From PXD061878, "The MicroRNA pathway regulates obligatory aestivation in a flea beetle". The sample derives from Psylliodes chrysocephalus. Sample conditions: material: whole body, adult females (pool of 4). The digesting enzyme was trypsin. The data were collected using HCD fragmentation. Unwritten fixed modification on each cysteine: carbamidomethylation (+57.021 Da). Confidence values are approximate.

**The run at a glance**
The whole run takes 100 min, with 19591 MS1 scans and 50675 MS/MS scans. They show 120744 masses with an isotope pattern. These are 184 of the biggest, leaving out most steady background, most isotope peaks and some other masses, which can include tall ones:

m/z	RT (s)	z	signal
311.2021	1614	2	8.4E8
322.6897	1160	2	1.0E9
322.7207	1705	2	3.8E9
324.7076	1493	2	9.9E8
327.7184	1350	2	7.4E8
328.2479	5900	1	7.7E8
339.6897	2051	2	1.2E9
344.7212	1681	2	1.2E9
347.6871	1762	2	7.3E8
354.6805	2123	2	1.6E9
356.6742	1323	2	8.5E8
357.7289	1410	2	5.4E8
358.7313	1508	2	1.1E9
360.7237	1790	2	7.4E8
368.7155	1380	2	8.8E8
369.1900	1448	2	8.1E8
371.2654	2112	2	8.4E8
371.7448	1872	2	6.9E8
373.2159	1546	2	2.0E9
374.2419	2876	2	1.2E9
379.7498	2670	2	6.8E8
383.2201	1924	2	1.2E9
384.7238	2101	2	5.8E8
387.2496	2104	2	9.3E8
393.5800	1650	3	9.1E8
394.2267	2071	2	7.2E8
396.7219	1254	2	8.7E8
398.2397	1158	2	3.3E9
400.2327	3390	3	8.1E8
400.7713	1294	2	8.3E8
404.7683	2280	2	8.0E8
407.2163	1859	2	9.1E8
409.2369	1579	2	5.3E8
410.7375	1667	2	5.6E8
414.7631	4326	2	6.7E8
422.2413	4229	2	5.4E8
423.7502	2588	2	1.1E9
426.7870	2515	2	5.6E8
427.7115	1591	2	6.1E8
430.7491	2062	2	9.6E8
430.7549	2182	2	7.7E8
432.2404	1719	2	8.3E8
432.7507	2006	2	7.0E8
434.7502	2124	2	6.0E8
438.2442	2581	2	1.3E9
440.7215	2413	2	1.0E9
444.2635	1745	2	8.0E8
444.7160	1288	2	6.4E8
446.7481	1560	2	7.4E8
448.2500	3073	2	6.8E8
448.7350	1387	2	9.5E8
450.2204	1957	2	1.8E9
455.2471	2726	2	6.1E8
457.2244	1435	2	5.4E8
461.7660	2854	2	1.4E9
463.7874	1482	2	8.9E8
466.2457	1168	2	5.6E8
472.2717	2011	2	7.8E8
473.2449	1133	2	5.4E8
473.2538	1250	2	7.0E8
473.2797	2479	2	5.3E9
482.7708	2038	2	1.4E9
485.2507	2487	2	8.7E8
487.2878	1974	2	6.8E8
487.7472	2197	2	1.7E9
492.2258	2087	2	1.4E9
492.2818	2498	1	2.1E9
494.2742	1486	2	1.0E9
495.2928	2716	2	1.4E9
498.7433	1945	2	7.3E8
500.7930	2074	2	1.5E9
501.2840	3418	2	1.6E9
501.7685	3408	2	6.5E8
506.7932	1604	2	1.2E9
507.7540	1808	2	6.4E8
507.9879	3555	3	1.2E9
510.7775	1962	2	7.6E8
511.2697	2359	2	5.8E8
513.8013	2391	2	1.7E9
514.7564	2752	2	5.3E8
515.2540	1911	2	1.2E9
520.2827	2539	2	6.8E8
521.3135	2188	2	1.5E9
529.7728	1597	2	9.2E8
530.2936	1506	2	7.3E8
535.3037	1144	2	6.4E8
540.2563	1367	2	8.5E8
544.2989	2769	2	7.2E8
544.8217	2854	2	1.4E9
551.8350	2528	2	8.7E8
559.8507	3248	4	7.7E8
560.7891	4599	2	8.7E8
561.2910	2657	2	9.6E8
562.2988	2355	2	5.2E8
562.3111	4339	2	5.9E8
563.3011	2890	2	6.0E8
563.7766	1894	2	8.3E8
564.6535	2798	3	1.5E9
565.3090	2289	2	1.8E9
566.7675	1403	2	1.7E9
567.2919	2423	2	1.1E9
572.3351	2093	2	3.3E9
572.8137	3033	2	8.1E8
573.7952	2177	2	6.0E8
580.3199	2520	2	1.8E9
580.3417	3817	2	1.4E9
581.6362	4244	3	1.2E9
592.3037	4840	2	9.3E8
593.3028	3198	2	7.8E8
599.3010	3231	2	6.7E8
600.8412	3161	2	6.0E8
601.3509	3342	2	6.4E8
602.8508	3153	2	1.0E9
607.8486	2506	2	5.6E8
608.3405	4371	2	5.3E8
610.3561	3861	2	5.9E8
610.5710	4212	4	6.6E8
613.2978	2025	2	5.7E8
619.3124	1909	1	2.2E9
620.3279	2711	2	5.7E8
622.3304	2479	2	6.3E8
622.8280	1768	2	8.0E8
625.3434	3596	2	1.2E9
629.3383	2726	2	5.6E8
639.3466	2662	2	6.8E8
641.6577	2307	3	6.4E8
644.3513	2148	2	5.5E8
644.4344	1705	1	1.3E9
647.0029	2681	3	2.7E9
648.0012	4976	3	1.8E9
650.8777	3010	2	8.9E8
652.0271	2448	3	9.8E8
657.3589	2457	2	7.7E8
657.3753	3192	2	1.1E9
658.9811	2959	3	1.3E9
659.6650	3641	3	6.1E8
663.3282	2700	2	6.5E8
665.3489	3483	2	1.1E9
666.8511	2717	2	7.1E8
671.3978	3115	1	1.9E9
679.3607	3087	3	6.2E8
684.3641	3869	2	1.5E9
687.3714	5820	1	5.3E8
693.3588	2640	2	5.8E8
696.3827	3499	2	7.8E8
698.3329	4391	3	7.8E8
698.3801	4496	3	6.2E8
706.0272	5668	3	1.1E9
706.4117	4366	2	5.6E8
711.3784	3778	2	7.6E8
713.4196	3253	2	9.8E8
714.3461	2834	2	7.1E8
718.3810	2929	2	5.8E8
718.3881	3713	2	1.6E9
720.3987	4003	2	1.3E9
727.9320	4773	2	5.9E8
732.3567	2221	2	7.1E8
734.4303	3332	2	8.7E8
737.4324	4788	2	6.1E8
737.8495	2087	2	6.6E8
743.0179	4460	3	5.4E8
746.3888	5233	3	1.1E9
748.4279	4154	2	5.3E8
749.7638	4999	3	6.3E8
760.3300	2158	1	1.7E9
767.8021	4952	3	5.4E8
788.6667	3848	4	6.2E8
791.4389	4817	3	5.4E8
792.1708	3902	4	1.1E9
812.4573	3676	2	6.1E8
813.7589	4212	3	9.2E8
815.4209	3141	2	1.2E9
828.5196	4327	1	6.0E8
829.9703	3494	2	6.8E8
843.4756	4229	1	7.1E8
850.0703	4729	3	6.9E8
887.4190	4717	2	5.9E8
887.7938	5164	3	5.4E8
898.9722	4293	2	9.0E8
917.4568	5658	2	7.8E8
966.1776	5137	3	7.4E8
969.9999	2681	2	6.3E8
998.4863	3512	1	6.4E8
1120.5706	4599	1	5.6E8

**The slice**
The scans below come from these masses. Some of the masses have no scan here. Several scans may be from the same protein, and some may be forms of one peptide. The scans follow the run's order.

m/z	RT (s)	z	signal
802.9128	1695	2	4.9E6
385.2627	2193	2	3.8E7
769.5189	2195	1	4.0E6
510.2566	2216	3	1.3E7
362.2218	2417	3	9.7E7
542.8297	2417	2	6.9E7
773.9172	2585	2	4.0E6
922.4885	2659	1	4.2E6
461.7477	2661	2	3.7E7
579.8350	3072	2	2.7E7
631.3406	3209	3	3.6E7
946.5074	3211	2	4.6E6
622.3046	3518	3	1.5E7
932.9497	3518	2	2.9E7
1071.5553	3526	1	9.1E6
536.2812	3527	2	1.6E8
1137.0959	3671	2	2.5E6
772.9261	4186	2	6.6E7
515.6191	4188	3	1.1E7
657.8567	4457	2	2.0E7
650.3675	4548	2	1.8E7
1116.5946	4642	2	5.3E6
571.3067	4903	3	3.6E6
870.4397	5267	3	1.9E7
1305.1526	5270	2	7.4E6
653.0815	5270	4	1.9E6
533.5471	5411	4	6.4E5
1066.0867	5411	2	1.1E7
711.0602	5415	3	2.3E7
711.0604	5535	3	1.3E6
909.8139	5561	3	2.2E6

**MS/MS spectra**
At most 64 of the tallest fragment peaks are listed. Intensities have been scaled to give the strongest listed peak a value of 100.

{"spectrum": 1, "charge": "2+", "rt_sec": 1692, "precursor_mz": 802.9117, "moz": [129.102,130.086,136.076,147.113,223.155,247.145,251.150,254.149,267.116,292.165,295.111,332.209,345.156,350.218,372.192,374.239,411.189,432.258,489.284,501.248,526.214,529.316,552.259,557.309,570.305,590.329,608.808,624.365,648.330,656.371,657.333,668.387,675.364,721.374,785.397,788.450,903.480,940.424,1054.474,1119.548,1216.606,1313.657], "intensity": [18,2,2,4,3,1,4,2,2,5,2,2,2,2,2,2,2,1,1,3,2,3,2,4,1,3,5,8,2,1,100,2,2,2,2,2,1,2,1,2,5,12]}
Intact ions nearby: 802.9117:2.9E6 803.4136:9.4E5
Assignment: YKPPTDDLTAENLK
Estimated probability: 0.99
Could also be: n/a
Protein: Protein disulfide-isomerase (PSYICH_LOCUS9341, A0A9P0GF67)
Fragment annotation:
129.102: y1-H2O
130.086: y1-NH3
136.076: immonium Y
147.113: y1
292.165: b2
372.192: b3-NH3
374.239: y3
411.189: internal-PPTD
526.214: internal-PPTDD
608.808: y11^2
648.330: y12-H2O^2
657.333: y12^2
675.364: y6
721.374: y13^2
788.450: y7
903.480: y8
1119.548: y10
1216.606: y11
1313.657: y12

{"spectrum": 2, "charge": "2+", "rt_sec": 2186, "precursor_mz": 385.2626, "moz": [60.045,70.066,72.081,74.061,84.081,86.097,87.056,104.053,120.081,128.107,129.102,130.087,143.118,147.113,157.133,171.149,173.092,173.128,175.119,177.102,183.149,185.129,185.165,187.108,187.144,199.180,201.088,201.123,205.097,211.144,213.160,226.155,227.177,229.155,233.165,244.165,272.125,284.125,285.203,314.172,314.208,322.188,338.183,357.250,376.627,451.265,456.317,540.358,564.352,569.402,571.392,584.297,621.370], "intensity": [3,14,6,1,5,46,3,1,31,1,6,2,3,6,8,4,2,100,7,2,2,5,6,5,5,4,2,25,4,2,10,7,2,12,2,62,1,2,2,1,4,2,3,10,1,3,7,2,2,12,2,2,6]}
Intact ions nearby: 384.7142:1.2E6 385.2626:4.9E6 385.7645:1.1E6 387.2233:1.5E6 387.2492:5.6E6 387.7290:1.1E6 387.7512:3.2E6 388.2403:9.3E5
Assignment: SLLVIPK
Estimated probability: 0.99
Could also be: n/a
Protein: T-complex protein 1 subunit alpha (PSYICH_LOCUS13950, A0A9P0D6S4)
Fragment annotation:
60.045: a1
70.066: immonium P
72.081: immonium V
84.081: immonium K-NH3
86.097: immonium L/I
129.102: y1-H2O
130.087: y1-NH3
147.113: y1
173.128: a2
183.149: internal-IP-CO
185.165: internal-LV-CO
199.180: internal-LL-CO
201.123: b2
211.144: internal-IP
213.160: internal-LV
226.155: y2-H2O
227.177: internal-LL
244.165: y2
285.203: y5^2
314.208: b3
357.250: y3
456.317: y4
569.402: y5

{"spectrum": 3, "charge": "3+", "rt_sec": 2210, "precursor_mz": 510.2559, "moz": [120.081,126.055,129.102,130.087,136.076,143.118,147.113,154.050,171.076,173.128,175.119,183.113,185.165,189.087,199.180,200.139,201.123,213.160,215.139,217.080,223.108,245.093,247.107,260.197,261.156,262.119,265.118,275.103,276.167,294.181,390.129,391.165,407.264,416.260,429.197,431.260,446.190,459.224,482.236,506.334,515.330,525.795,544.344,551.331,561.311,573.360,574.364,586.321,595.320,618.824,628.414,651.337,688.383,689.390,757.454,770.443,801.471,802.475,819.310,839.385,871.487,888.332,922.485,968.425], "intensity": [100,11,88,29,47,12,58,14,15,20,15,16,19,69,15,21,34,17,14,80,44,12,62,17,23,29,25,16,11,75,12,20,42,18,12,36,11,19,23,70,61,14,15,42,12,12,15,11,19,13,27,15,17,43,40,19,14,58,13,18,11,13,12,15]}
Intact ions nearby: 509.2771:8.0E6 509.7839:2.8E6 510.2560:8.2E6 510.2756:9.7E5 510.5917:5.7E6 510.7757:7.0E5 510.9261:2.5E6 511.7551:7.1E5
Assignment: EYDAKDDSVVLFK
Estimated probability: 0.99
Could also be: n/a
Protein: Protein disulfide-isomerase (PSYICH_LOCUS9341, A0A9P0GF67)
Fragment annotation:
120.081: immonium F
129.102: y1-H2O
130.087: y1-NH3
136.076: immonium Y
147.113: y1
265.118: a2
275.103: b2-H2O
276.167: y2-H2O
294.181: y2
390.129: b3-H2O
407.264: y3
446.190: internal-KDDS
506.334: y4
525.795: y9^2
561.311: y10^2
618.824: y11^2
819.310: b7-H2O
922.485: y8

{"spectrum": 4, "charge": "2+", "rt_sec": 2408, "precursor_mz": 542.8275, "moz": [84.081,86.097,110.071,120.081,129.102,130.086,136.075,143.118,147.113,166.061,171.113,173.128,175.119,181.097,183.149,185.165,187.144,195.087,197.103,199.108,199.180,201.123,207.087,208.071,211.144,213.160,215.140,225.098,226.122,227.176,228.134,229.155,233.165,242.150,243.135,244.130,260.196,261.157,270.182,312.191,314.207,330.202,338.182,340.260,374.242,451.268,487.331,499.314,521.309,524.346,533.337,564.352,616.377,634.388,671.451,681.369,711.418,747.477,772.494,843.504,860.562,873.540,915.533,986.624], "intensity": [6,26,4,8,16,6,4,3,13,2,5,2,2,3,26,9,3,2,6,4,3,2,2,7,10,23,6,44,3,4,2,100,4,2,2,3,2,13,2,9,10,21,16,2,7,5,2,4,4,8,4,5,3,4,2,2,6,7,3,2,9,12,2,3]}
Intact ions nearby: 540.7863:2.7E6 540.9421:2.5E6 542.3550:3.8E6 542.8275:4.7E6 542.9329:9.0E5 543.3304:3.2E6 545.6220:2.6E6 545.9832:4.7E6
Assignment: SHLLLFLNK
Estimated probability: 0.99
Could also be: n/a
Protein: Protein disulfide-isomerase (PSYICH_LOCUS9341, A0A9P0GF67)
Fragment annotation:
84.081: immonium K-NH3
86.097: immonium L/I
110.071: immonium H
120.081: immonium F
129.102: y1-H2O
130.086: y1-NH3
147.113: y1
197.103: a2
207.087: b2-H2O
225.098: b2
244.130: y2-NH3
261.157: y2
338.182: b3
340.260: internal-LLL
374.242: y3
451.268: b4
487.331: internal-LLLF
499.314: y8^2
521.309: y4
564.352: b5
634.388: y5
711.418: b6
747.477: y6
860.562: y7

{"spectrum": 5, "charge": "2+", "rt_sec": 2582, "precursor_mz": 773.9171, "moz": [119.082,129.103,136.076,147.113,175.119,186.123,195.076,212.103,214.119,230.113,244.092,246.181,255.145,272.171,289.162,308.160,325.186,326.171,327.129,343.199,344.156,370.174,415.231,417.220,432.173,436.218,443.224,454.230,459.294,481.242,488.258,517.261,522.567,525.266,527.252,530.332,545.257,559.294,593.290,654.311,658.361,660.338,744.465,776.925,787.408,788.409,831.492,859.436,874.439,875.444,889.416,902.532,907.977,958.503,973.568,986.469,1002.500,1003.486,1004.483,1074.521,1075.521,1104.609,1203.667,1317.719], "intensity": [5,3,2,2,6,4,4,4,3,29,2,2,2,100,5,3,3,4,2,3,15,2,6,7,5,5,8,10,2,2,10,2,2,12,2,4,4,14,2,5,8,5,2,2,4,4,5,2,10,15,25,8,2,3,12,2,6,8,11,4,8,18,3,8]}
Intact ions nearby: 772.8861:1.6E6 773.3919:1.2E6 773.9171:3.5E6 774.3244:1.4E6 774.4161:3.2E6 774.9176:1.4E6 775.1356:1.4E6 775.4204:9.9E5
Assignment: TQNVMAASTIANVVK
Estimated probability: 0.99
Could also be: n/a
Protein: T-complex protein 1 subunit alpha (PSYICH_LOCUS13950, A0A9P0D6S4)
Fragment annotation:
129.103: y1-H2O
147.113: y1
212.103: b2-H2O
230.113: b2
246.181: y2
327.129: b3-NH3
344.156: b3
415.231: a4
443.224: b4
459.294: y4
530.332: y5
744.465: y7
831.492: y8
902.532: y9
973.568: y10
1104.609: y11
1203.667: y12
1317.719: y13

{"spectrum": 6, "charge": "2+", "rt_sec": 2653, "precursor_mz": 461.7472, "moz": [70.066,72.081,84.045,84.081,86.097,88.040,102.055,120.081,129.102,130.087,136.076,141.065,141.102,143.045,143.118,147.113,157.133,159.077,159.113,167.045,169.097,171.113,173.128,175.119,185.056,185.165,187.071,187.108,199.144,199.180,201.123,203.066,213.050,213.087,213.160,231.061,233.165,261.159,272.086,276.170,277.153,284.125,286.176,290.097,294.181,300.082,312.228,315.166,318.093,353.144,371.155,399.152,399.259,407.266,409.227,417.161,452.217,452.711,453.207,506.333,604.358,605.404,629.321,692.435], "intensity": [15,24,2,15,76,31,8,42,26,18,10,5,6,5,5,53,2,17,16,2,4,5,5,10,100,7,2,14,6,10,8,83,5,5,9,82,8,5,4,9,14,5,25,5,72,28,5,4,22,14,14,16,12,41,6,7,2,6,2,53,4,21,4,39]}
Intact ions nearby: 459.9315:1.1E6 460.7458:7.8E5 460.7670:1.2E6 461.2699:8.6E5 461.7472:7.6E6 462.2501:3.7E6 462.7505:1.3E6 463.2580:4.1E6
Against scan 3, the neutral mass is about 606.27 Da lighter. Shared peaks include that scan's y1, y2, y3 and y4.
Assignment: DDSVVLFK
Estimated probability: 0.99
Could also be: n/a
Protein: Protein disulfide-isomerase (PSYICH_LOCUS9341, A0A9P0GF67)
Fragment annotation:
72.081: immonium V
84.081: immonium K-NH3
86.097: immonium L/I
88.040: a1
120.081: immonium F
129.102: y1-H2O
130.087: y1-NH3
147.113: y1
159.113: internal-SV-CO
169.097: internal-SV-H2O
185.165: internal-VL-CO
187.108: internal-SV
199.144: internal-VV
203.066: a2
213.050: b2-H2O
213.160: internal-VL
231.061: b2
233.165: internal-LF-CO
261.159: internal-LF
276.170: y2-H2O
277.153: y2-NH3
286.176: internal-SVV
290.097: a3
294.181: y2
300.082: b3-H2O
312.228: internal-VVL
318.093: b3
399.152: b4-H2O
399.259: internal-SVVL
407.266: y3
417.161: b4
506.333: y4
605.404: y5
692.435: y6

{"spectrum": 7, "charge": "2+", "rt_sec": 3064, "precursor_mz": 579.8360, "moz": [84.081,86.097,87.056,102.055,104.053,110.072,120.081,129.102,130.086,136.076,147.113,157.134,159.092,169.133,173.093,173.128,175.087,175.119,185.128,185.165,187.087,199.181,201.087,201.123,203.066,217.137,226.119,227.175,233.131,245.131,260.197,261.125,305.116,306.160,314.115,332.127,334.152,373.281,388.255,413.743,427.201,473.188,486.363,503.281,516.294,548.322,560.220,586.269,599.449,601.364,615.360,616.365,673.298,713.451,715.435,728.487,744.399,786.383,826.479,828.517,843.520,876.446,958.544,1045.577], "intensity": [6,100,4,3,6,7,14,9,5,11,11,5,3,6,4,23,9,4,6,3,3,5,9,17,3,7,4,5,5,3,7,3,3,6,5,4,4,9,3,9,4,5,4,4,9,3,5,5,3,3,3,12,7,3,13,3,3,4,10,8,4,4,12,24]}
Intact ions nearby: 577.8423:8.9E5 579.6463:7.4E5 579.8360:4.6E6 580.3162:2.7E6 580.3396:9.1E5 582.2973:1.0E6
Assignment: ISDDELIIIK
Estimated probability: 0.99
Could also be: n/a
Protein: T-complex protein 1 subunit alpha (PSYICH_LOCUS13950, A0A9P0D6S4)
Fragment annotation:
84.081: immonium K-NH3
86.097: immonium L/I
102.055: immonium E
129.102: y1-H2O
130.086: y1-NH3
147.113: y1
173.128: a2
199.181: internal-LI-CO
201.123: b2
203.066: internal-SD
227.175: internal-LI
260.197: y2
373.281: y3
473.188: internal-DDEL
486.363: y4
560.220: b5
599.449: y5
673.298: b6
728.487: y6
786.383: b7
843.520: y7
958.544: y8
1045.577: y9

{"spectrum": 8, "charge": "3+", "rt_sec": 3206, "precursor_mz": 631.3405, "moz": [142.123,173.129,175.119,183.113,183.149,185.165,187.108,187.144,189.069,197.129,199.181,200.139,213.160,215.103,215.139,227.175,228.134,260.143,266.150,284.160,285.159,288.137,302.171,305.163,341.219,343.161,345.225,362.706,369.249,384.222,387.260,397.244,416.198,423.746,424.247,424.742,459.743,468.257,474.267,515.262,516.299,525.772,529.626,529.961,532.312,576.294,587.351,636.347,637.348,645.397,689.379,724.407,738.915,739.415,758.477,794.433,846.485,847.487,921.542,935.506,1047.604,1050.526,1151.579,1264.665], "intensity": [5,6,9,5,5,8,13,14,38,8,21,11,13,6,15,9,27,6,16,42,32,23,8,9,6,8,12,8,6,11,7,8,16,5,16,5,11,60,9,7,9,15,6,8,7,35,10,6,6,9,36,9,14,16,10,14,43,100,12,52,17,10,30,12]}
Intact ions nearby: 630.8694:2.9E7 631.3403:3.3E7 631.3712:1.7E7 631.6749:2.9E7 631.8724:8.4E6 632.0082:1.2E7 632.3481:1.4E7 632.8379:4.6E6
Assignment: MGVQVLITDPNHLEGIR
Estimated probability: 0.99
Could also be: n/a
Protein: T-complex protein 1 subunit alpha (PSYICH_LOCUS13950, A0A9P0D6S4)
Fragment annotation:
175.119: y1
185.165: internal-VL-CO
187.144: internal-IT-CO
189.069: b2
197.129: internal-IT-H2O
199.181: internal-LI-CO
200.139: internal-VQ-CO
213.160: internal-VL
215.139: internal-IT
227.175: internal-LI
228.134: internal-VQ
260.143: a3
285.159: internal-GVQ
288.137: b3
341.219: internal-QVL
345.225: y3
362.706: y6^2
384.222: internal-GVQV
416.198: b4
459.743: y8-NH3^2
468.257: y8^2
474.267: y4
515.262: b5
525.772: y9^2
576.294: y10^2
587.351: y5
689.379: y12^2
724.407: y6
738.915: y13^2
739.415: y13^2 isotope
794.433: y14-NH3^2
935.506: y8
1050.526: y9
1151.579: y10
1264.665: y11

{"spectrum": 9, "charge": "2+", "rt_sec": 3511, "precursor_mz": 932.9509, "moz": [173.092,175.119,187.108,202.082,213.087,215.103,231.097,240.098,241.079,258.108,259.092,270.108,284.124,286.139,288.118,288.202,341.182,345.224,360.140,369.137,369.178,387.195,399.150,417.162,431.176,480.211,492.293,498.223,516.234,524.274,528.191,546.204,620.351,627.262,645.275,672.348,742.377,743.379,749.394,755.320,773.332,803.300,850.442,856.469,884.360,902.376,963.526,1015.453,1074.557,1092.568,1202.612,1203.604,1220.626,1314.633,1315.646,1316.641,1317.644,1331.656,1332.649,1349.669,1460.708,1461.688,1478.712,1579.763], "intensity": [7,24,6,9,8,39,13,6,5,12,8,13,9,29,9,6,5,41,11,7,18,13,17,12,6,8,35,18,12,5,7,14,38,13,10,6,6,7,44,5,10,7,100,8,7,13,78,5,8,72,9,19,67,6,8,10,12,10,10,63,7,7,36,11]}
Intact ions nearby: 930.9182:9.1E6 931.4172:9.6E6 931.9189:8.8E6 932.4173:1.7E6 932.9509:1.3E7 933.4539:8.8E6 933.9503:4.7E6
Assignment: VDATEEQELTEQFGIR
Estimated probability: 0.99
Could also be: n/a
Protein: Protein disulfide-isomerase (PSYICH_LOCUS9341, A0A9P0GF67)
Fragment annotation:
173.092: internal-AT
175.119: y1
187.108: a2
213.087: internal-TE-H2O
215.103: b2
231.097: internal-TE
240.098: internal-EQ-H2O
258.108: internal-EQ
259.092: internal-EE
270.108: internal-DAT-H2O
286.139: b3
288.118: internal-DAT
288.202: y2
345.224: y3
360.140: internal-TEE
369.178: b4-H2O
417.162: internal-DATE
431.176: internal-ATEE
492.293: y4
498.223: b5-H2O
516.234: b5
620.351: y5
627.262: b6-H2O
645.275: b6
749.394: y6
755.320: b7-H2O
773.332: b7
850.442: y7
884.360: b8-H2O
902.376: b8
963.526: y8
1015.453: b9
1074.557: y9-H2O
1092.568: y9
1202.612: y10-H2O
1203.604: y10-NH3
1220.626: y10
1331.656: y11-H2O
1332.649: y11-NH3
1349.669: y11
1460.708: y12-H2O
1461.688: y12-NH3
1478.712: y12
1579.763: y13

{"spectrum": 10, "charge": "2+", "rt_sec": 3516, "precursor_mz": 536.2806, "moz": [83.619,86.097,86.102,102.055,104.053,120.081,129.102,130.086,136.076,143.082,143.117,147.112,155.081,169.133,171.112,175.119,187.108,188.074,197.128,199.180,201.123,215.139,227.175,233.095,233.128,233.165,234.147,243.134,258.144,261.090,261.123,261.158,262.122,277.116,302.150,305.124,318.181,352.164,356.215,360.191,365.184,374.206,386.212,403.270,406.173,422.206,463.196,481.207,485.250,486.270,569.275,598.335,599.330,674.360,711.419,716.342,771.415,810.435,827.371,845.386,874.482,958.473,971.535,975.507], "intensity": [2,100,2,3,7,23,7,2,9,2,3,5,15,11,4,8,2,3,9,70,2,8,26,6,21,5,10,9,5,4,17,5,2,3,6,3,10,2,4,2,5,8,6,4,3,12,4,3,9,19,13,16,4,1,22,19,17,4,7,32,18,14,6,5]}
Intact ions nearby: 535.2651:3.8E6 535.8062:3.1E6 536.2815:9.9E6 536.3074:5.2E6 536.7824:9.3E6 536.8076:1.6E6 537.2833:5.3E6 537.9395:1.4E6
Assignment: ILEFFGMSK
Estimated probability: 0.99
Could also be: n/a
Protein: Protein disulfide-isomerase (PSYICH_LOCUS9341, A0A9P0GF67)
Fragment annotation:
86.097: immonium L/I
102.055: immonium E
104.053: immonium M
120.081: immonium F
129.102: y1-H2O
130.086: y1-NH3
147.112: y1
199.180: a2
215.139: internal-LE-CO
227.175: b2
234.147: y2
243.134: internal-LE
277.116: internal-EF
352.164: internal-FFG
356.215: b3
365.184: y3
422.206: y4
481.207: internal-EFFG
569.275: y5
716.342: y6
827.371: y7-H2O
845.386: y7
958.473: y8

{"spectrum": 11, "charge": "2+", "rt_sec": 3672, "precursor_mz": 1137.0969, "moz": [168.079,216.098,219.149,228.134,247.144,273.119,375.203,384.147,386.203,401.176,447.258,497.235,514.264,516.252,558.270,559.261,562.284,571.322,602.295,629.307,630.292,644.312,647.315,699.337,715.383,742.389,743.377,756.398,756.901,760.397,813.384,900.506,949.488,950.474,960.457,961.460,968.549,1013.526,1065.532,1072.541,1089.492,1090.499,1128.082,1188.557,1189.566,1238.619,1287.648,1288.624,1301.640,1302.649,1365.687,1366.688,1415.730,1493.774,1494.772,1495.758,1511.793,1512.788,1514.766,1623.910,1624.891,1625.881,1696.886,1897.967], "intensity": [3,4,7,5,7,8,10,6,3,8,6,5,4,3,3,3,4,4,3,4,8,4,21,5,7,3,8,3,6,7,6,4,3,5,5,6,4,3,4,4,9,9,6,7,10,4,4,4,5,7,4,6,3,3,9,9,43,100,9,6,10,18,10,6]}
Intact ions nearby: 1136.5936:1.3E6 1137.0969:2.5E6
Assignment: FVQSNALPLLVEFNHDTAQK selected as M+2
Estimated probability: 0.99
Could also be: n/a
Protein: Protein disulfide-isomerase (PSYICH_LOCUS9341, A0A9P0GF67)
Fragment annotation:
219.149: a2
247.144: b2
273.119: internal-SNA
375.203: b3
386.203: internal-SNAL
401.176: internal-QSNA
447.258: y4
558.270: b5-H2O
559.261: b5-NH3
562.284: y5
629.307: b6-H2O
630.292: b6-NH3
647.315: b6
699.337: y6
742.389: b7-H2O
743.377: b7-NH3
756.398: y13^2
756.901: y13^2 isotope
760.397: b7
813.384: y7
960.457: y8
961.460: y8 isotope
1089.492: y9
1090.499: y9 isotope
1188.557: y10
1189.566: y10 isotope
1301.640: y11
1302.649: y11 isotope
1493.774: y13-H2O
1494.772: y13-NH3
1511.793: y13
1512.788: y13 isotope
1624.891: y14
1625.881: y14 isotope

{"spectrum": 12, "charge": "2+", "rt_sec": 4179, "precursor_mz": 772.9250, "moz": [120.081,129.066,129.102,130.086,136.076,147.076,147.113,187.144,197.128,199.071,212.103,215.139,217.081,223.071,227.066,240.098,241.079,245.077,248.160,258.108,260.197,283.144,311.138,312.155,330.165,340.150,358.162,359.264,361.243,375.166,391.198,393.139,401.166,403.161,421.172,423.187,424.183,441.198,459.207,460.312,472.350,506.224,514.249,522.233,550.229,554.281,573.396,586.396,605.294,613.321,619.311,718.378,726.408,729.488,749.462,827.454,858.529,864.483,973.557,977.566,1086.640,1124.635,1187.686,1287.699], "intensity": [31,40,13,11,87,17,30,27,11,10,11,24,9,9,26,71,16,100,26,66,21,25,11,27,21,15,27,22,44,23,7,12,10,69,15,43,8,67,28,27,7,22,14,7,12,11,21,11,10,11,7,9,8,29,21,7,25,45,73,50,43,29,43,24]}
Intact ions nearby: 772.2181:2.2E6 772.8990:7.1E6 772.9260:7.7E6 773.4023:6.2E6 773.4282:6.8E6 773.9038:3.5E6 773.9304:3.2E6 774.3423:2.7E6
Assignment: EDITLDEGVLVLTK
Estimated probability: 0.99
Could also be: n/a
Protein: Protein disulfide-isomerase (PSYICH_LOCUS9341, A0A9P0GF67)
Fragment annotation:
129.102: y1-H2O
130.086: y1-NH3
147.113: y1
217.081: a2
227.066: b2-H2O
245.077: b2
248.160: y2
330.165: a3
340.150: b3-H2O
358.162: b3
361.243: y3
401.166: internal-DEGV
441.198: b4-H2O
459.207: b4
460.312: y4
554.281: b5-H2O
573.396: y5
729.488: y7
858.529: y8
973.557: y9
1086.640: y10
1187.686: y11

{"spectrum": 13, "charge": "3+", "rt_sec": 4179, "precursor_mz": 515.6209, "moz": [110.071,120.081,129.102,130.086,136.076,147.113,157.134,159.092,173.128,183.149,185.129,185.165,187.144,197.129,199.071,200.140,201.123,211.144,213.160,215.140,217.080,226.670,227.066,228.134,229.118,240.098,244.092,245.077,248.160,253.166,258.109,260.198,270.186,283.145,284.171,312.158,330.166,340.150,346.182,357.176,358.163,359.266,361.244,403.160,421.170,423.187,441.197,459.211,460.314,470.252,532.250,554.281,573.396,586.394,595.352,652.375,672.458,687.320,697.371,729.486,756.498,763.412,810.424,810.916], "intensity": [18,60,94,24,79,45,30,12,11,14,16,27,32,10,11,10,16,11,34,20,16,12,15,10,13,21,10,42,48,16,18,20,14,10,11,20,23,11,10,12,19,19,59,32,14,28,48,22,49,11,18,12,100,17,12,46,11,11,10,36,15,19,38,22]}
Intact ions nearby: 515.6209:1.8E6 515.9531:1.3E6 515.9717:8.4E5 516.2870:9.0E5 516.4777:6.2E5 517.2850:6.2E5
The same neutral mass as scan 12, in a different charge state and at about the same time. Recurring here: that scan's b3, b4, y1, y2, y3, y4, y5 and y7.
Assignment: EDITLDEGVLVLTK
Estimated probability: 0.99
Could also be: n/a
Protein: Protein disulfide-isomerase (PSYICH_LOCUS9341, A0A9P0GF67)
Fragment annotation:
129.102: y1-H2O
130.086: y1-NH3
147.113: y1
217.080: a2
227.066: b2-H2O
245.077: b2
248.160: y2
330.166: a3
340.150: b3-H2O
358.163: b3
361.244: y3
441.197: b4-H2O
459.211: b4
460.314: y4
554.281: b5-H2O
573.396: y5
672.458: y6
687.320: b6
729.486: y7

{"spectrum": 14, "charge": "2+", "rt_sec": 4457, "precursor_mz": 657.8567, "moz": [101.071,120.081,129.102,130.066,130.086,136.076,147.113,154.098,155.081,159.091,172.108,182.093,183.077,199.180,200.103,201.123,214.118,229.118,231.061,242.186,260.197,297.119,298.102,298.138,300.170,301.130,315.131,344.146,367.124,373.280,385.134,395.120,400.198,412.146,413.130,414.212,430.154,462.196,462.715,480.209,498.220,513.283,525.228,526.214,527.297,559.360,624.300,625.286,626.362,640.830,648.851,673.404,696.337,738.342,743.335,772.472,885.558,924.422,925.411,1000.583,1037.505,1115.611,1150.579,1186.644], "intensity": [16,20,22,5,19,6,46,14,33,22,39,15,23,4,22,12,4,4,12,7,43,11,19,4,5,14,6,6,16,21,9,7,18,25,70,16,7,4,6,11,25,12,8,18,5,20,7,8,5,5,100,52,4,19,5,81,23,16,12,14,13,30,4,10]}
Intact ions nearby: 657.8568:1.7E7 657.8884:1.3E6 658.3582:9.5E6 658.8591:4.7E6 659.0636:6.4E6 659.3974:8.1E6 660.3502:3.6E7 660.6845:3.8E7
Assignment: QADDIVNWLLK
Estimated probability: 0.99
Could also be: n/a
Protein: Protein disulfide-isomerase (PSYICH_LOCUS9341, A0A9P0GF67)
Fragment annotation:
101.071: a1
129.102: y1-H2O
130.086: y1-NH3
147.113: y1
159.091: immonium W
172.108: a2
182.093: b2-H2O
183.077: b2-NH3
200.103: b2
201.123: internal-DI-CO
214.118: internal-VN
229.118: internal-DI
231.061: internal-DD
242.186: y2-H2O
260.197: y2
297.119: b3-H2O
298.102: b3-NH3
300.170: internal-WL
301.130: internal-NW
315.131: b3
344.146: internal-DDI
373.280: y3
400.198: internal-VNW
412.146: b4-H2O
413.130: b4-NH3
414.212: internal-NWL
430.154: b4
513.283: internal-IVNW
525.228: b5-H2O
526.214: b5-NH3
527.297: internal-NWLL
559.360: y4
624.300: b6-H2O
625.286: b6-NH3
648.851: prec-H2O^2
673.404: y5
738.342: b7-H2O
772.472: y6
885.558: y7
924.422: b8-H2O
925.411: b8-NH3
1000.583: y8
1037.505: b9-H2O
1115.611: y9
1186.644: y10

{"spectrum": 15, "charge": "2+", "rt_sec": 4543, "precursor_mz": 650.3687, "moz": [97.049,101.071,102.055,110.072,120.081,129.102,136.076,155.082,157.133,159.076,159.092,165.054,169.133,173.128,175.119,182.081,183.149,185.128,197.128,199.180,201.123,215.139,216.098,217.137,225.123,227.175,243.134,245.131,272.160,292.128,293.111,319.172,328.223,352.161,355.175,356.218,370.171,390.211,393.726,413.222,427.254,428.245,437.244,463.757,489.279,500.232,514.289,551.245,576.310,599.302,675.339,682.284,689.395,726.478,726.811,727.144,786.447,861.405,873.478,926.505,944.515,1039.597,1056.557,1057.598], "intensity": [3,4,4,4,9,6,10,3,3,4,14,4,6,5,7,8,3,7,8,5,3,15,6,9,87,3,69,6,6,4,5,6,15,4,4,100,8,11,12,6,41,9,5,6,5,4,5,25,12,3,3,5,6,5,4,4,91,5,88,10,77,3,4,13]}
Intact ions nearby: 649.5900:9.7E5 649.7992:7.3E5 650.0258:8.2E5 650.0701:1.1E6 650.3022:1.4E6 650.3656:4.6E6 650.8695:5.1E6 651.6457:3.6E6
Assignment: [Acetyl]-SILASPLSVAGSR
Estimated probability: 0.99
Could also be: n/a
Protein: T-complex protein 1 subunit alpha (PSYICH_LOCUS13950, A0A9P0D6S4)
Fragment annotation:
102.055: a1
157.133: internal-LA-CO
159.076: internal-AS
173.128: internal-LS-CO
175.119: y1
185.128: internal-LA
199.180: internal-IL-CO
201.123: internal-LS
215.139: a2
216.098: internal-AGS
225.123: b2-H2O
227.175: internal-IL
243.134: b2
272.160: internal-LAS
319.172: y3
328.223: a3
356.218: b3
390.211: y4
393.726: y8^2
427.254: b4
437.244: y9^2
463.757: y10-H2O^2
489.279: y5
514.289: b5
576.310: y6
689.395: y7
786.447: y8
873.478: y9
926.505: y10-H2O
944.515: y10
1039.597: y11-H2O
1057.598: y11

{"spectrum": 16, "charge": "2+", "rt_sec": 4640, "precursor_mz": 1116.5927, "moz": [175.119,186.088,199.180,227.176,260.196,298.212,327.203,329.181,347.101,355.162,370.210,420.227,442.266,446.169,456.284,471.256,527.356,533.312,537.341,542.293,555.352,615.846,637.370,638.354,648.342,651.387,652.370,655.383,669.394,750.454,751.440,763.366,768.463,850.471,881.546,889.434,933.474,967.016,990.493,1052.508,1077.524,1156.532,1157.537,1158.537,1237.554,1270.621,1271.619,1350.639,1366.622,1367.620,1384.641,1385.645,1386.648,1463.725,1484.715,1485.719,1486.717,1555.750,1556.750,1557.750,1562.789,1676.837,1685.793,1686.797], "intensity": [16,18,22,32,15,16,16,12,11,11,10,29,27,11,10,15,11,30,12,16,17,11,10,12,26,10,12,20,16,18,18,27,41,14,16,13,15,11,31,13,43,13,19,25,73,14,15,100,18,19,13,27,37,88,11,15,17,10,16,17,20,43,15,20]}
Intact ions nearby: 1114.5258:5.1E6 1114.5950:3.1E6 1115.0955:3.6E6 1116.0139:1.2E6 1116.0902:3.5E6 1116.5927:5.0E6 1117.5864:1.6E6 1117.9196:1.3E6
Assignment: ILATGVNVILCSGGIDDLCLK selected as M+1
Estimated probability: 0.99
Could also be: n/a
Protein: T-complex protein 1 subunit alpha (PSYICH_LOCUS13950, A0A9P0D6S4)
Fragment annotation:
199.180: a2
227.176: b2
260.196: y2
298.212: b3
327.203: internal-NVI
329.181: internal-ATGV
370.210: internal-GVNV
420.227: y3
456.284: b5
527.356: a6
533.312: y4
537.341: b6-H2O
555.352: b6
648.342: y5
651.387: b7-H2O
652.370: b7-NH3
669.394: b7
750.454: b8-H2O
751.440: b8-NH3
763.366: y6
768.463: b8
881.546: b9
933.474: y8
990.493: y9
1077.524: y10
1237.554: y11
1350.639: y12
1463.725: y13
1562.789: y14
1676.837: y15

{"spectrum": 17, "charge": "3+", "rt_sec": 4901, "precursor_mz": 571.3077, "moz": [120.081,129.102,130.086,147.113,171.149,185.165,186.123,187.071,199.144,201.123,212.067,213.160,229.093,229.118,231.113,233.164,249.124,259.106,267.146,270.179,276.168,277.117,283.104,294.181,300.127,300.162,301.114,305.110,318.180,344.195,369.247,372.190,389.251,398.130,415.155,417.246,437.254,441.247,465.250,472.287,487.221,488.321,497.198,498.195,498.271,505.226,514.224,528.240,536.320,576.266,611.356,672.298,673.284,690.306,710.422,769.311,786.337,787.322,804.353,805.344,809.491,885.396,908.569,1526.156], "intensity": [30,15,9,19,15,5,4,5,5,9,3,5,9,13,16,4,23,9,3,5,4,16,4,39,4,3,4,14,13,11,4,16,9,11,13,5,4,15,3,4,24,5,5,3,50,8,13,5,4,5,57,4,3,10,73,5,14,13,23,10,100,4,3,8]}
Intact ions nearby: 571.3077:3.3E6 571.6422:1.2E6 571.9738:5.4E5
Assignment: EFIDANNVVVLGFFK
Estimated probability: 0.99
Could also be: n/a
Protein: Protein disulfide-isomerase (PSYICH_LOCUS9341, A0A9P0GF67)
Fragment annotation:
120.081: immonium F
129.102: y1-H2O
130.086: y1-NH3
147.113: y1
171.149: internal-VV-CO
185.165: internal-VL-CO
187.071: internal-DA
199.144: internal-VV
201.123: internal-ID-CO
213.160: internal-VL
229.093: internal-NN
229.118: internal-ID
249.124: a2
259.106: b2-H2O
270.179: internal-VLG
276.168: y2-H2O
277.117: b2
294.181: y2
301.114: internal-DAN
318.180: internal-LGF
369.247: internal-VVLG
372.190: b3-H2O
415.155: internal-DANN
417.246: internal-VLGF
441.247: y3
465.250: internal-LGFF
487.221: b4-H2O
498.271: y4
505.226: b4
576.266: b5
611.356: y5
672.298: b6-H2O
673.284: b6-NH3
690.306: b6
710.422: y6
786.337: b7-H2O
787.322: b7-NH3
804.353: b7
809.491: y7
885.396: b8-H2O
908.569: y8

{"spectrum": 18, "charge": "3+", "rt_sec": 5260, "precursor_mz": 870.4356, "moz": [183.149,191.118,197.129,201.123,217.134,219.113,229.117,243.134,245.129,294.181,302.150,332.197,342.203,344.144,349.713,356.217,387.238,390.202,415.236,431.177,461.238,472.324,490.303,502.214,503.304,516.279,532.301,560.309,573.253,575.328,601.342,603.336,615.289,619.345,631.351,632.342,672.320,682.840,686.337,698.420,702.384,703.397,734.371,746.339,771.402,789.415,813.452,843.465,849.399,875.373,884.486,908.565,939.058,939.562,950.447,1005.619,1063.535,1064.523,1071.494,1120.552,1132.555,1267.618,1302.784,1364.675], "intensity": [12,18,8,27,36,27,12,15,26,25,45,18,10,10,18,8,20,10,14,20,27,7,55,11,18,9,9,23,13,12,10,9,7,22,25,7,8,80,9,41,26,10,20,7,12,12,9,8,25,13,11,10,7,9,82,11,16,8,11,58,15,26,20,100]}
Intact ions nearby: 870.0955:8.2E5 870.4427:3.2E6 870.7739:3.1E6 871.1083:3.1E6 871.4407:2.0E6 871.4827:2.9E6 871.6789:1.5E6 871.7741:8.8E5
Assignment: AFLEVAASIDDIPFGITDDEPVFK
Estimated probability: 0.99
Could also be: n/a
Protein: Protein disulfide-isomerase (PSYICH_LOCUS9341, A0A9P0GF67)
Fragment annotation:
191.118: a2
197.129: y3^2
201.123: internal-SI
217.134: internal-PF-CO
219.113: b2
229.117: internal-EV
243.134: internal-LE
245.129: internal-PF
294.181: y2
302.150: internal-PFG
332.197: b3
342.203: internal-LEV
344.144: internal-IDD
390.202: internal-FLE
415.236: internal-IPFG
431.177: internal-SIDD
461.238: b4
490.303: y4
516.279: internal-PFGIT
560.309: b5
619.345: y5
631.351: b6
682.840: y12^2
702.384: b7
734.371: y6
771.402: b8-H2O
789.415: b8
849.399: y7
884.486: b9-H2O
950.447: y8
1063.535: y9
1120.552: y10
1132.555: b11
1267.618: y11
1364.675: y12

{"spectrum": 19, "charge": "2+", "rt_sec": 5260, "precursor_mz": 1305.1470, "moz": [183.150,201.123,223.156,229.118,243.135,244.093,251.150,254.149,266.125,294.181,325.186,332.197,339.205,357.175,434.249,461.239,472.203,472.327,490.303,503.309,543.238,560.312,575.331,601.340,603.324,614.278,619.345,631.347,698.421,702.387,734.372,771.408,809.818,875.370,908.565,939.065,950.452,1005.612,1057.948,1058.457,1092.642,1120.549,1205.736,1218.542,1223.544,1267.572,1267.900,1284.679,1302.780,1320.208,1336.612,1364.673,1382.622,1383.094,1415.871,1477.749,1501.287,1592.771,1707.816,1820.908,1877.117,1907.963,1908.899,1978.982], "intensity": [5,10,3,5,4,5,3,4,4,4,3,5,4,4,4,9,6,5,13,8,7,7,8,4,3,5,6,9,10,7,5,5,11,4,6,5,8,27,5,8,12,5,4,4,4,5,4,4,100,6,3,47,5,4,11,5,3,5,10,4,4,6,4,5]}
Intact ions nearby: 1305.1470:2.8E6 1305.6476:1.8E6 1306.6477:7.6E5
Same neutral mass as scan 18, in a different charge state and at about the same time. The peaks in common include scan 18's b7, y2, y4, y5, y6, y8, y10 and y12.
Assignment: AFLEVAASIDDIPFGITDDEPVFK
Estimated probability: 0.90
Could also be: n/a
Protein: Protein disulfide-isomerase (PSYICH_LOCUS9341, A0A9P0GF67)
Fragment annotation:
294.181: y2
332.197: b3
461.239: b4
490.303: y4
560.312: b5
601.340: y5-H2O
619.345: y5
631.347: b6
702.387: b7
734.372: y6
771.408: b8-H2O
950.452: y8
1120.549: y10
1364.673: y12
1477.749: y13
1592.771: y14
1707.816: y15
1820.908: y16
1907.963: y17
1978.982: y18

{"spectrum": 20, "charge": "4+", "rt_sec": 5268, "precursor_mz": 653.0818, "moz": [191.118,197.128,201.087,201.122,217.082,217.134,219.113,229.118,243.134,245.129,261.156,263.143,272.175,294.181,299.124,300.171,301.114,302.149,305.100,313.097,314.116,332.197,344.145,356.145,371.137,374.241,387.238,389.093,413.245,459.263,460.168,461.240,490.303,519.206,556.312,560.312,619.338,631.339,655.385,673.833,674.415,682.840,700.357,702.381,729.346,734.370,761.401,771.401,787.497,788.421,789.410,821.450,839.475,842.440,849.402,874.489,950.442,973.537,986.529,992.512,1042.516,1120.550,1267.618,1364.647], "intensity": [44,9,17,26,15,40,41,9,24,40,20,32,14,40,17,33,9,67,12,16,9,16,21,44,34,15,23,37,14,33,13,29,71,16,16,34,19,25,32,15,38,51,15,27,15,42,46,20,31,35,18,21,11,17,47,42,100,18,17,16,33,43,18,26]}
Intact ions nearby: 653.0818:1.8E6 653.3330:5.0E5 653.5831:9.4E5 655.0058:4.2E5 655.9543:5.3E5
Same neutral mass as scan 18, at another charge and at about the same time. Recurring here: scan 18's y4, y5, y6, y7, y8, y10, y11 and y12^2.
Assignment: AFLEVAASIDDIPFGITDDEPVFK
Estimated probability: 0.99
Could also be: n/a
Protein: Protein disulfide-isomerase (PSYICH_LOCUS9341, A0A9P0GF67)
Fragment annotation:
191.118: a2
197.128: y3^2
201.122: internal-SI
217.082: internal-TD
217.134: internal-PF-CO
219.113: b2
229.118: internal-EV
243.134: internal-LE
245.129: internal-PF
294.181: y2
302.149: internal-PFG
332.197: b3
344.145: internal-IDD
461.240: b4
490.303: y4
560.312: b5
619.338: y5
631.339: b6
673.833: y12-H2O^2
682.840: y12^2
702.381: b7
734.370: y6
771.401: b8-H2O
789.410: b8
849.402: y7
950.442: y8
1120.550: y10
1267.618: y11

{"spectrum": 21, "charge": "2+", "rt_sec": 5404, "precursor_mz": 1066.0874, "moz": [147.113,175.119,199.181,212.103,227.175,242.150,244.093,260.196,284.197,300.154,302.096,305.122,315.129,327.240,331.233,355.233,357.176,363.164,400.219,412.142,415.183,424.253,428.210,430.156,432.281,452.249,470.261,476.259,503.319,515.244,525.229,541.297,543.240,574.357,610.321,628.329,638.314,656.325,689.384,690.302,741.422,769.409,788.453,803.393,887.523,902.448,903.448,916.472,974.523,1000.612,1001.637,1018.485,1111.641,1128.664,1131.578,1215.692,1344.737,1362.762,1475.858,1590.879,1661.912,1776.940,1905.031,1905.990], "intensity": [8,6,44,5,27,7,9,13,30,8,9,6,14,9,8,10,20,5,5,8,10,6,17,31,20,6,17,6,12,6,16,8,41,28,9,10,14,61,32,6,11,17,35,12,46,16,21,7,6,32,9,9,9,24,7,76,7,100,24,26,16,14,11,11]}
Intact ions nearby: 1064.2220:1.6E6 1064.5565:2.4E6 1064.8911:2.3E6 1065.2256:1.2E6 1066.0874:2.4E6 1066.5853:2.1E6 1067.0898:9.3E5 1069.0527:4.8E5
Assignment: IIGADADIFSQIVVDAATAIK
Estimated probability: 0.99
Could also be: n/a
Protein: T-complex protein 1 subunit alpha (PSYICH_LOCUS13950, A0A9P0D6S4)
Fragment annotation:
147.113: y1
199.181: a2
227.175: b2
242.150: internal-QI
244.093: internal-GAD
260.196: y2
284.197: b3
300.154: internal-ADI
302.096: internal-DAD
315.129: internal-GADA
327.240: a4
331.233: y3
355.233: b4
357.176: internal-IGAD
363.164: internal-FSQ
415.183: internal-DADI
432.281: y4
452.249: b5-H2O
470.261: b5
503.319: y5
541.297: b6
574.357: y6
628.329: a7
638.314: b7-H2O
656.325: b7
689.384: y7
769.409: b8
788.453: y8
887.523: y9
916.472: b9
1000.612: y10
1111.641: y11-NH3
1128.664: y11
1131.578: b11
1215.692: y12
1362.762: y13
1475.858: y14
1590.879: y15
1661.912: y16
1776.940: y17

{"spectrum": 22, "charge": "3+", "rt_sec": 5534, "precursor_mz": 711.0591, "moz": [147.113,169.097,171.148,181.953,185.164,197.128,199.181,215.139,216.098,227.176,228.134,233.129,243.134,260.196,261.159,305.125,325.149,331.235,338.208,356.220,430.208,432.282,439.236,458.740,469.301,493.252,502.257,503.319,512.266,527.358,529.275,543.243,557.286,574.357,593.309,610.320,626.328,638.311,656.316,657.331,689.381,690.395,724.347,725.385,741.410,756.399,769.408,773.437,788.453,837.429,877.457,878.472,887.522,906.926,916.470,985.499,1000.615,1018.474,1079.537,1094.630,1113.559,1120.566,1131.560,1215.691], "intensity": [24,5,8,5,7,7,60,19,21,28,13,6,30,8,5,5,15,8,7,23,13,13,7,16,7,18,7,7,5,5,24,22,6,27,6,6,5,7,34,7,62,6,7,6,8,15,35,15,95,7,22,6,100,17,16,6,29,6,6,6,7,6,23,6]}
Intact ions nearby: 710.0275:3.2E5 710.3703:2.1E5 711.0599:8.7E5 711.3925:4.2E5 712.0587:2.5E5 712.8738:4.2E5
The same neutral mass as scan 21, at another charge, but 2 min later. The peaks in common include scan 21's y4, y5, y6, y7, y8, y9, y10 and y12.
Assignment: IIGADADIFSQIVVDAATAIK
Estimated probability: 0.99
Could also be: n/a
Protein: T-complex protein 1 subunit alpha (PSYICH_LOCUS13950, A0A9P0D6S4)
Fragment annotation:
147.113: y1
199.181: a2
216.098: internal-SQ
227.176: b2
260.196: y2
261.159: internal-IF
331.235: y3
432.282: y4
503.319: y5
574.357: y6
638.311: b7-H2O
689.381: y7
741.410: a8
769.408: b8
788.453: y8
887.522: y9
916.470: b9
985.499: b10-H2O
1000.615: y10
1113.559: b11-H2O
1131.560: b11
1215.691: y12

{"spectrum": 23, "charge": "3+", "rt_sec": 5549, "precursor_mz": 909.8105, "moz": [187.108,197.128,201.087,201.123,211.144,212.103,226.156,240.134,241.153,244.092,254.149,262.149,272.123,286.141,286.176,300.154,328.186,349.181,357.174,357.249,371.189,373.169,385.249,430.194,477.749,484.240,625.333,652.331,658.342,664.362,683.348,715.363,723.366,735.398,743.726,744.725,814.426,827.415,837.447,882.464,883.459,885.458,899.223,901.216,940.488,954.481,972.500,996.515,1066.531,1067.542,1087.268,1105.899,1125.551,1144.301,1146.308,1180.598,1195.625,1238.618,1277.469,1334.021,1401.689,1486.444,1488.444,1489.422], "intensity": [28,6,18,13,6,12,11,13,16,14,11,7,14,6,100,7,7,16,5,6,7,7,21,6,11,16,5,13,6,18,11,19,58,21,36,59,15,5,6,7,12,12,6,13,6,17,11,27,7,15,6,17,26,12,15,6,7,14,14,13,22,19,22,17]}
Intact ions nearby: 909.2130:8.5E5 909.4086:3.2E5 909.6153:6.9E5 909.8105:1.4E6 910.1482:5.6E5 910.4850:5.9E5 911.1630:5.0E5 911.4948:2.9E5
Assignment: SVVVGGGSVEAALSIYLENFATTLSSR
Estimated probability: 0.90
Could also be: n/a
Protein: T-complex protein 1 subunit alpha (PSYICH_LOCUS13950, A0A9P0D6S4)
Fragment annotation:
187.108: b2
262.149: y2
272.123: internal-EAA
286.176: b3
300.154: internal-VEA
349.181: y3
357.174: internal-LEN
357.249: a4
373.169: internal-GSVE
385.249: b4
625.333: b8-H2O
664.362: y6
735.398: y7
882.464: y8
996.515: y9
1125.551: y10
1195.625: b14-H2O
1238.618: y11
1401.689: y12

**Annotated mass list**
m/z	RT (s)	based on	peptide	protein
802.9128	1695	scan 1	YKPPTDDLTAENLK	Protein disulfide-isomerase (A0A9P0GF67)
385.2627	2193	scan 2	SLLVIPK	T-complex protein 1 subunit alpha (A0A9P0D6S4)
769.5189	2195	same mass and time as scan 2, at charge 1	SLLVIPK	T-complex protein 1 subunit alpha (A0A9P0D6S4)
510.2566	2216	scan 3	EYDAKDDSVVLFK	Protein disulfide-isomerase (A0A9P0GF67)
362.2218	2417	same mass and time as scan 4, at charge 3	SHLLLFLNK	Protein disulfide-isomerase (A0A9P0GF67)
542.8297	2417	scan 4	SHLLLFLNK	Protein disulfide-isomerase (A0A9P0GF67)
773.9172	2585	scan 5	TQNVMAASTIANVVK	T-complex protein 1 subunit alpha (A0A9P0D6S4)
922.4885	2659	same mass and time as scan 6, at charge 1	DDSVVLFK	Protein disulfide-isomerase (A0A9P0GF67)
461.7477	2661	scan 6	DDSVVLFK	Protein disulfide-isomerase (A0A9P0GF67)
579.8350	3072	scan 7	ISDDELIIIK	T-complex protein 1 subunit alpha (A0A9P0D6S4)
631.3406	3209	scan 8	MGVQVLITDPNHLEGIR	T-complex protein 1 subunit alpha (A0A9P0D6S4)
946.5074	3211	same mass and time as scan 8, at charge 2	MGVQVLITDPNHLEGIR	T-complex protein 1 subunit alpha (A0A9P0D6S4)
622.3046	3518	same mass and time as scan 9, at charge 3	VDATEEQELTEQFGIR	Protein disulfide-isomerase (A0A9P0GF67)
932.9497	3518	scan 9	VDATEEQELTEQFGIR	Protein disulfide-isomerase (A0A9P0GF67)
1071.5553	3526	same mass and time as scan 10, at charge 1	ILEFFGMSK	Protein disulfide-isomerase (A0A9P0GF67)
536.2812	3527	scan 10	ILEFFGMSK	Protein disulfide-isomerase (A0A9P0GF67)
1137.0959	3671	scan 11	FVQSNALPLLVEFNHDTAQK selected as M+2	Protein disulfide-isomerase (A0A9P0GF67)
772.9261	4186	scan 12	EDITLDEGVLVLTK	Protein disulfide-isomerase (A0A9P0GF67)
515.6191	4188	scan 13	EDITLDEGVLVLTK	Protein disulfide-isomerase (A0A9P0GF67)
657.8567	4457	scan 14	QADDIVNWLLK	Protein disulfide-isomerase (A0A9P0GF67)
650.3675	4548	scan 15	[Acetyl]-SILASPLSVAGSR	T-complex protein 1 subunit alpha (A0A9P0D6S4)
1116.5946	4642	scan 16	ILATGVNVILCSGGIDDLCLK selected as M+1	T-complex protein 1 subunit alpha (A0A9P0D6S4)
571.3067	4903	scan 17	EFIDANNVVVLGFFK	Protein disulfide-isomerase (A0A9P0GF67)
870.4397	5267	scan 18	AFLEVAASIDDIPFGITDDEPVFK	Protein disulfide-isomerase (A0A9P0GF67)
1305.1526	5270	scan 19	AFLEVAASIDDIPFGITDDEPVFK	Protein disulfide-isomerase (A0A9P0GF67)
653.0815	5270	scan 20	AFLEVAASIDDIPFGITDDEPVFK	Protein disulfide-isomerase (A0A9P0GF67)
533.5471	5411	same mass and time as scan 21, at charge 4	IIGADADIFSQIVVDAATAIK	T-complex protein 1 subunit alpha (A0A9P0D6S4)
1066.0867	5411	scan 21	IIGADADIFSQIVVDAATAIK	T-complex protein 1 subunit alpha (A0A9P0D6S4)
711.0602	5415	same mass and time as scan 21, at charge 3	IIGADADIFSQIVVDAATAIK	T-complex protein 1 subunit alpha (A0A9P0D6S4)
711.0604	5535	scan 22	IIGADADIFSQIVVDAATAIK	T-complex protein 1 subunit alpha (A0A9P0D6S4)
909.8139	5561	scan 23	SVVVGGGSVEAALSIYLENFATTLSSR	T-complex protein 1 subunit alpha (A0A9P0D6S4)

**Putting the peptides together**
- Scans 1, 3, 4, 6, 9, 10, 11, 12, 13, 14, 17, 18, 19 and 20: 11 peptides of Protein disulfide-isomerase (PSYICH_LOCUS9341, A0A9P0GF67). These scans cover residues 21-34, 85-100, 121-131, 148-162, 171-207, 229-248, 256-264, 302-310 and 328-341 of its 498 residues.
- Scans 2, 5, 7, 8, 15, 16, 21, 22 and 23: 8 peptides of T-complex protein 1 subunit alpha (PSYICH_LOCUS13950, A0A9P0D6S4). These scans cover residues 2-14, 22-36, 163-183, 251-267, 281-301, 359-368, 410-436 and 447-453 of its 558 residues.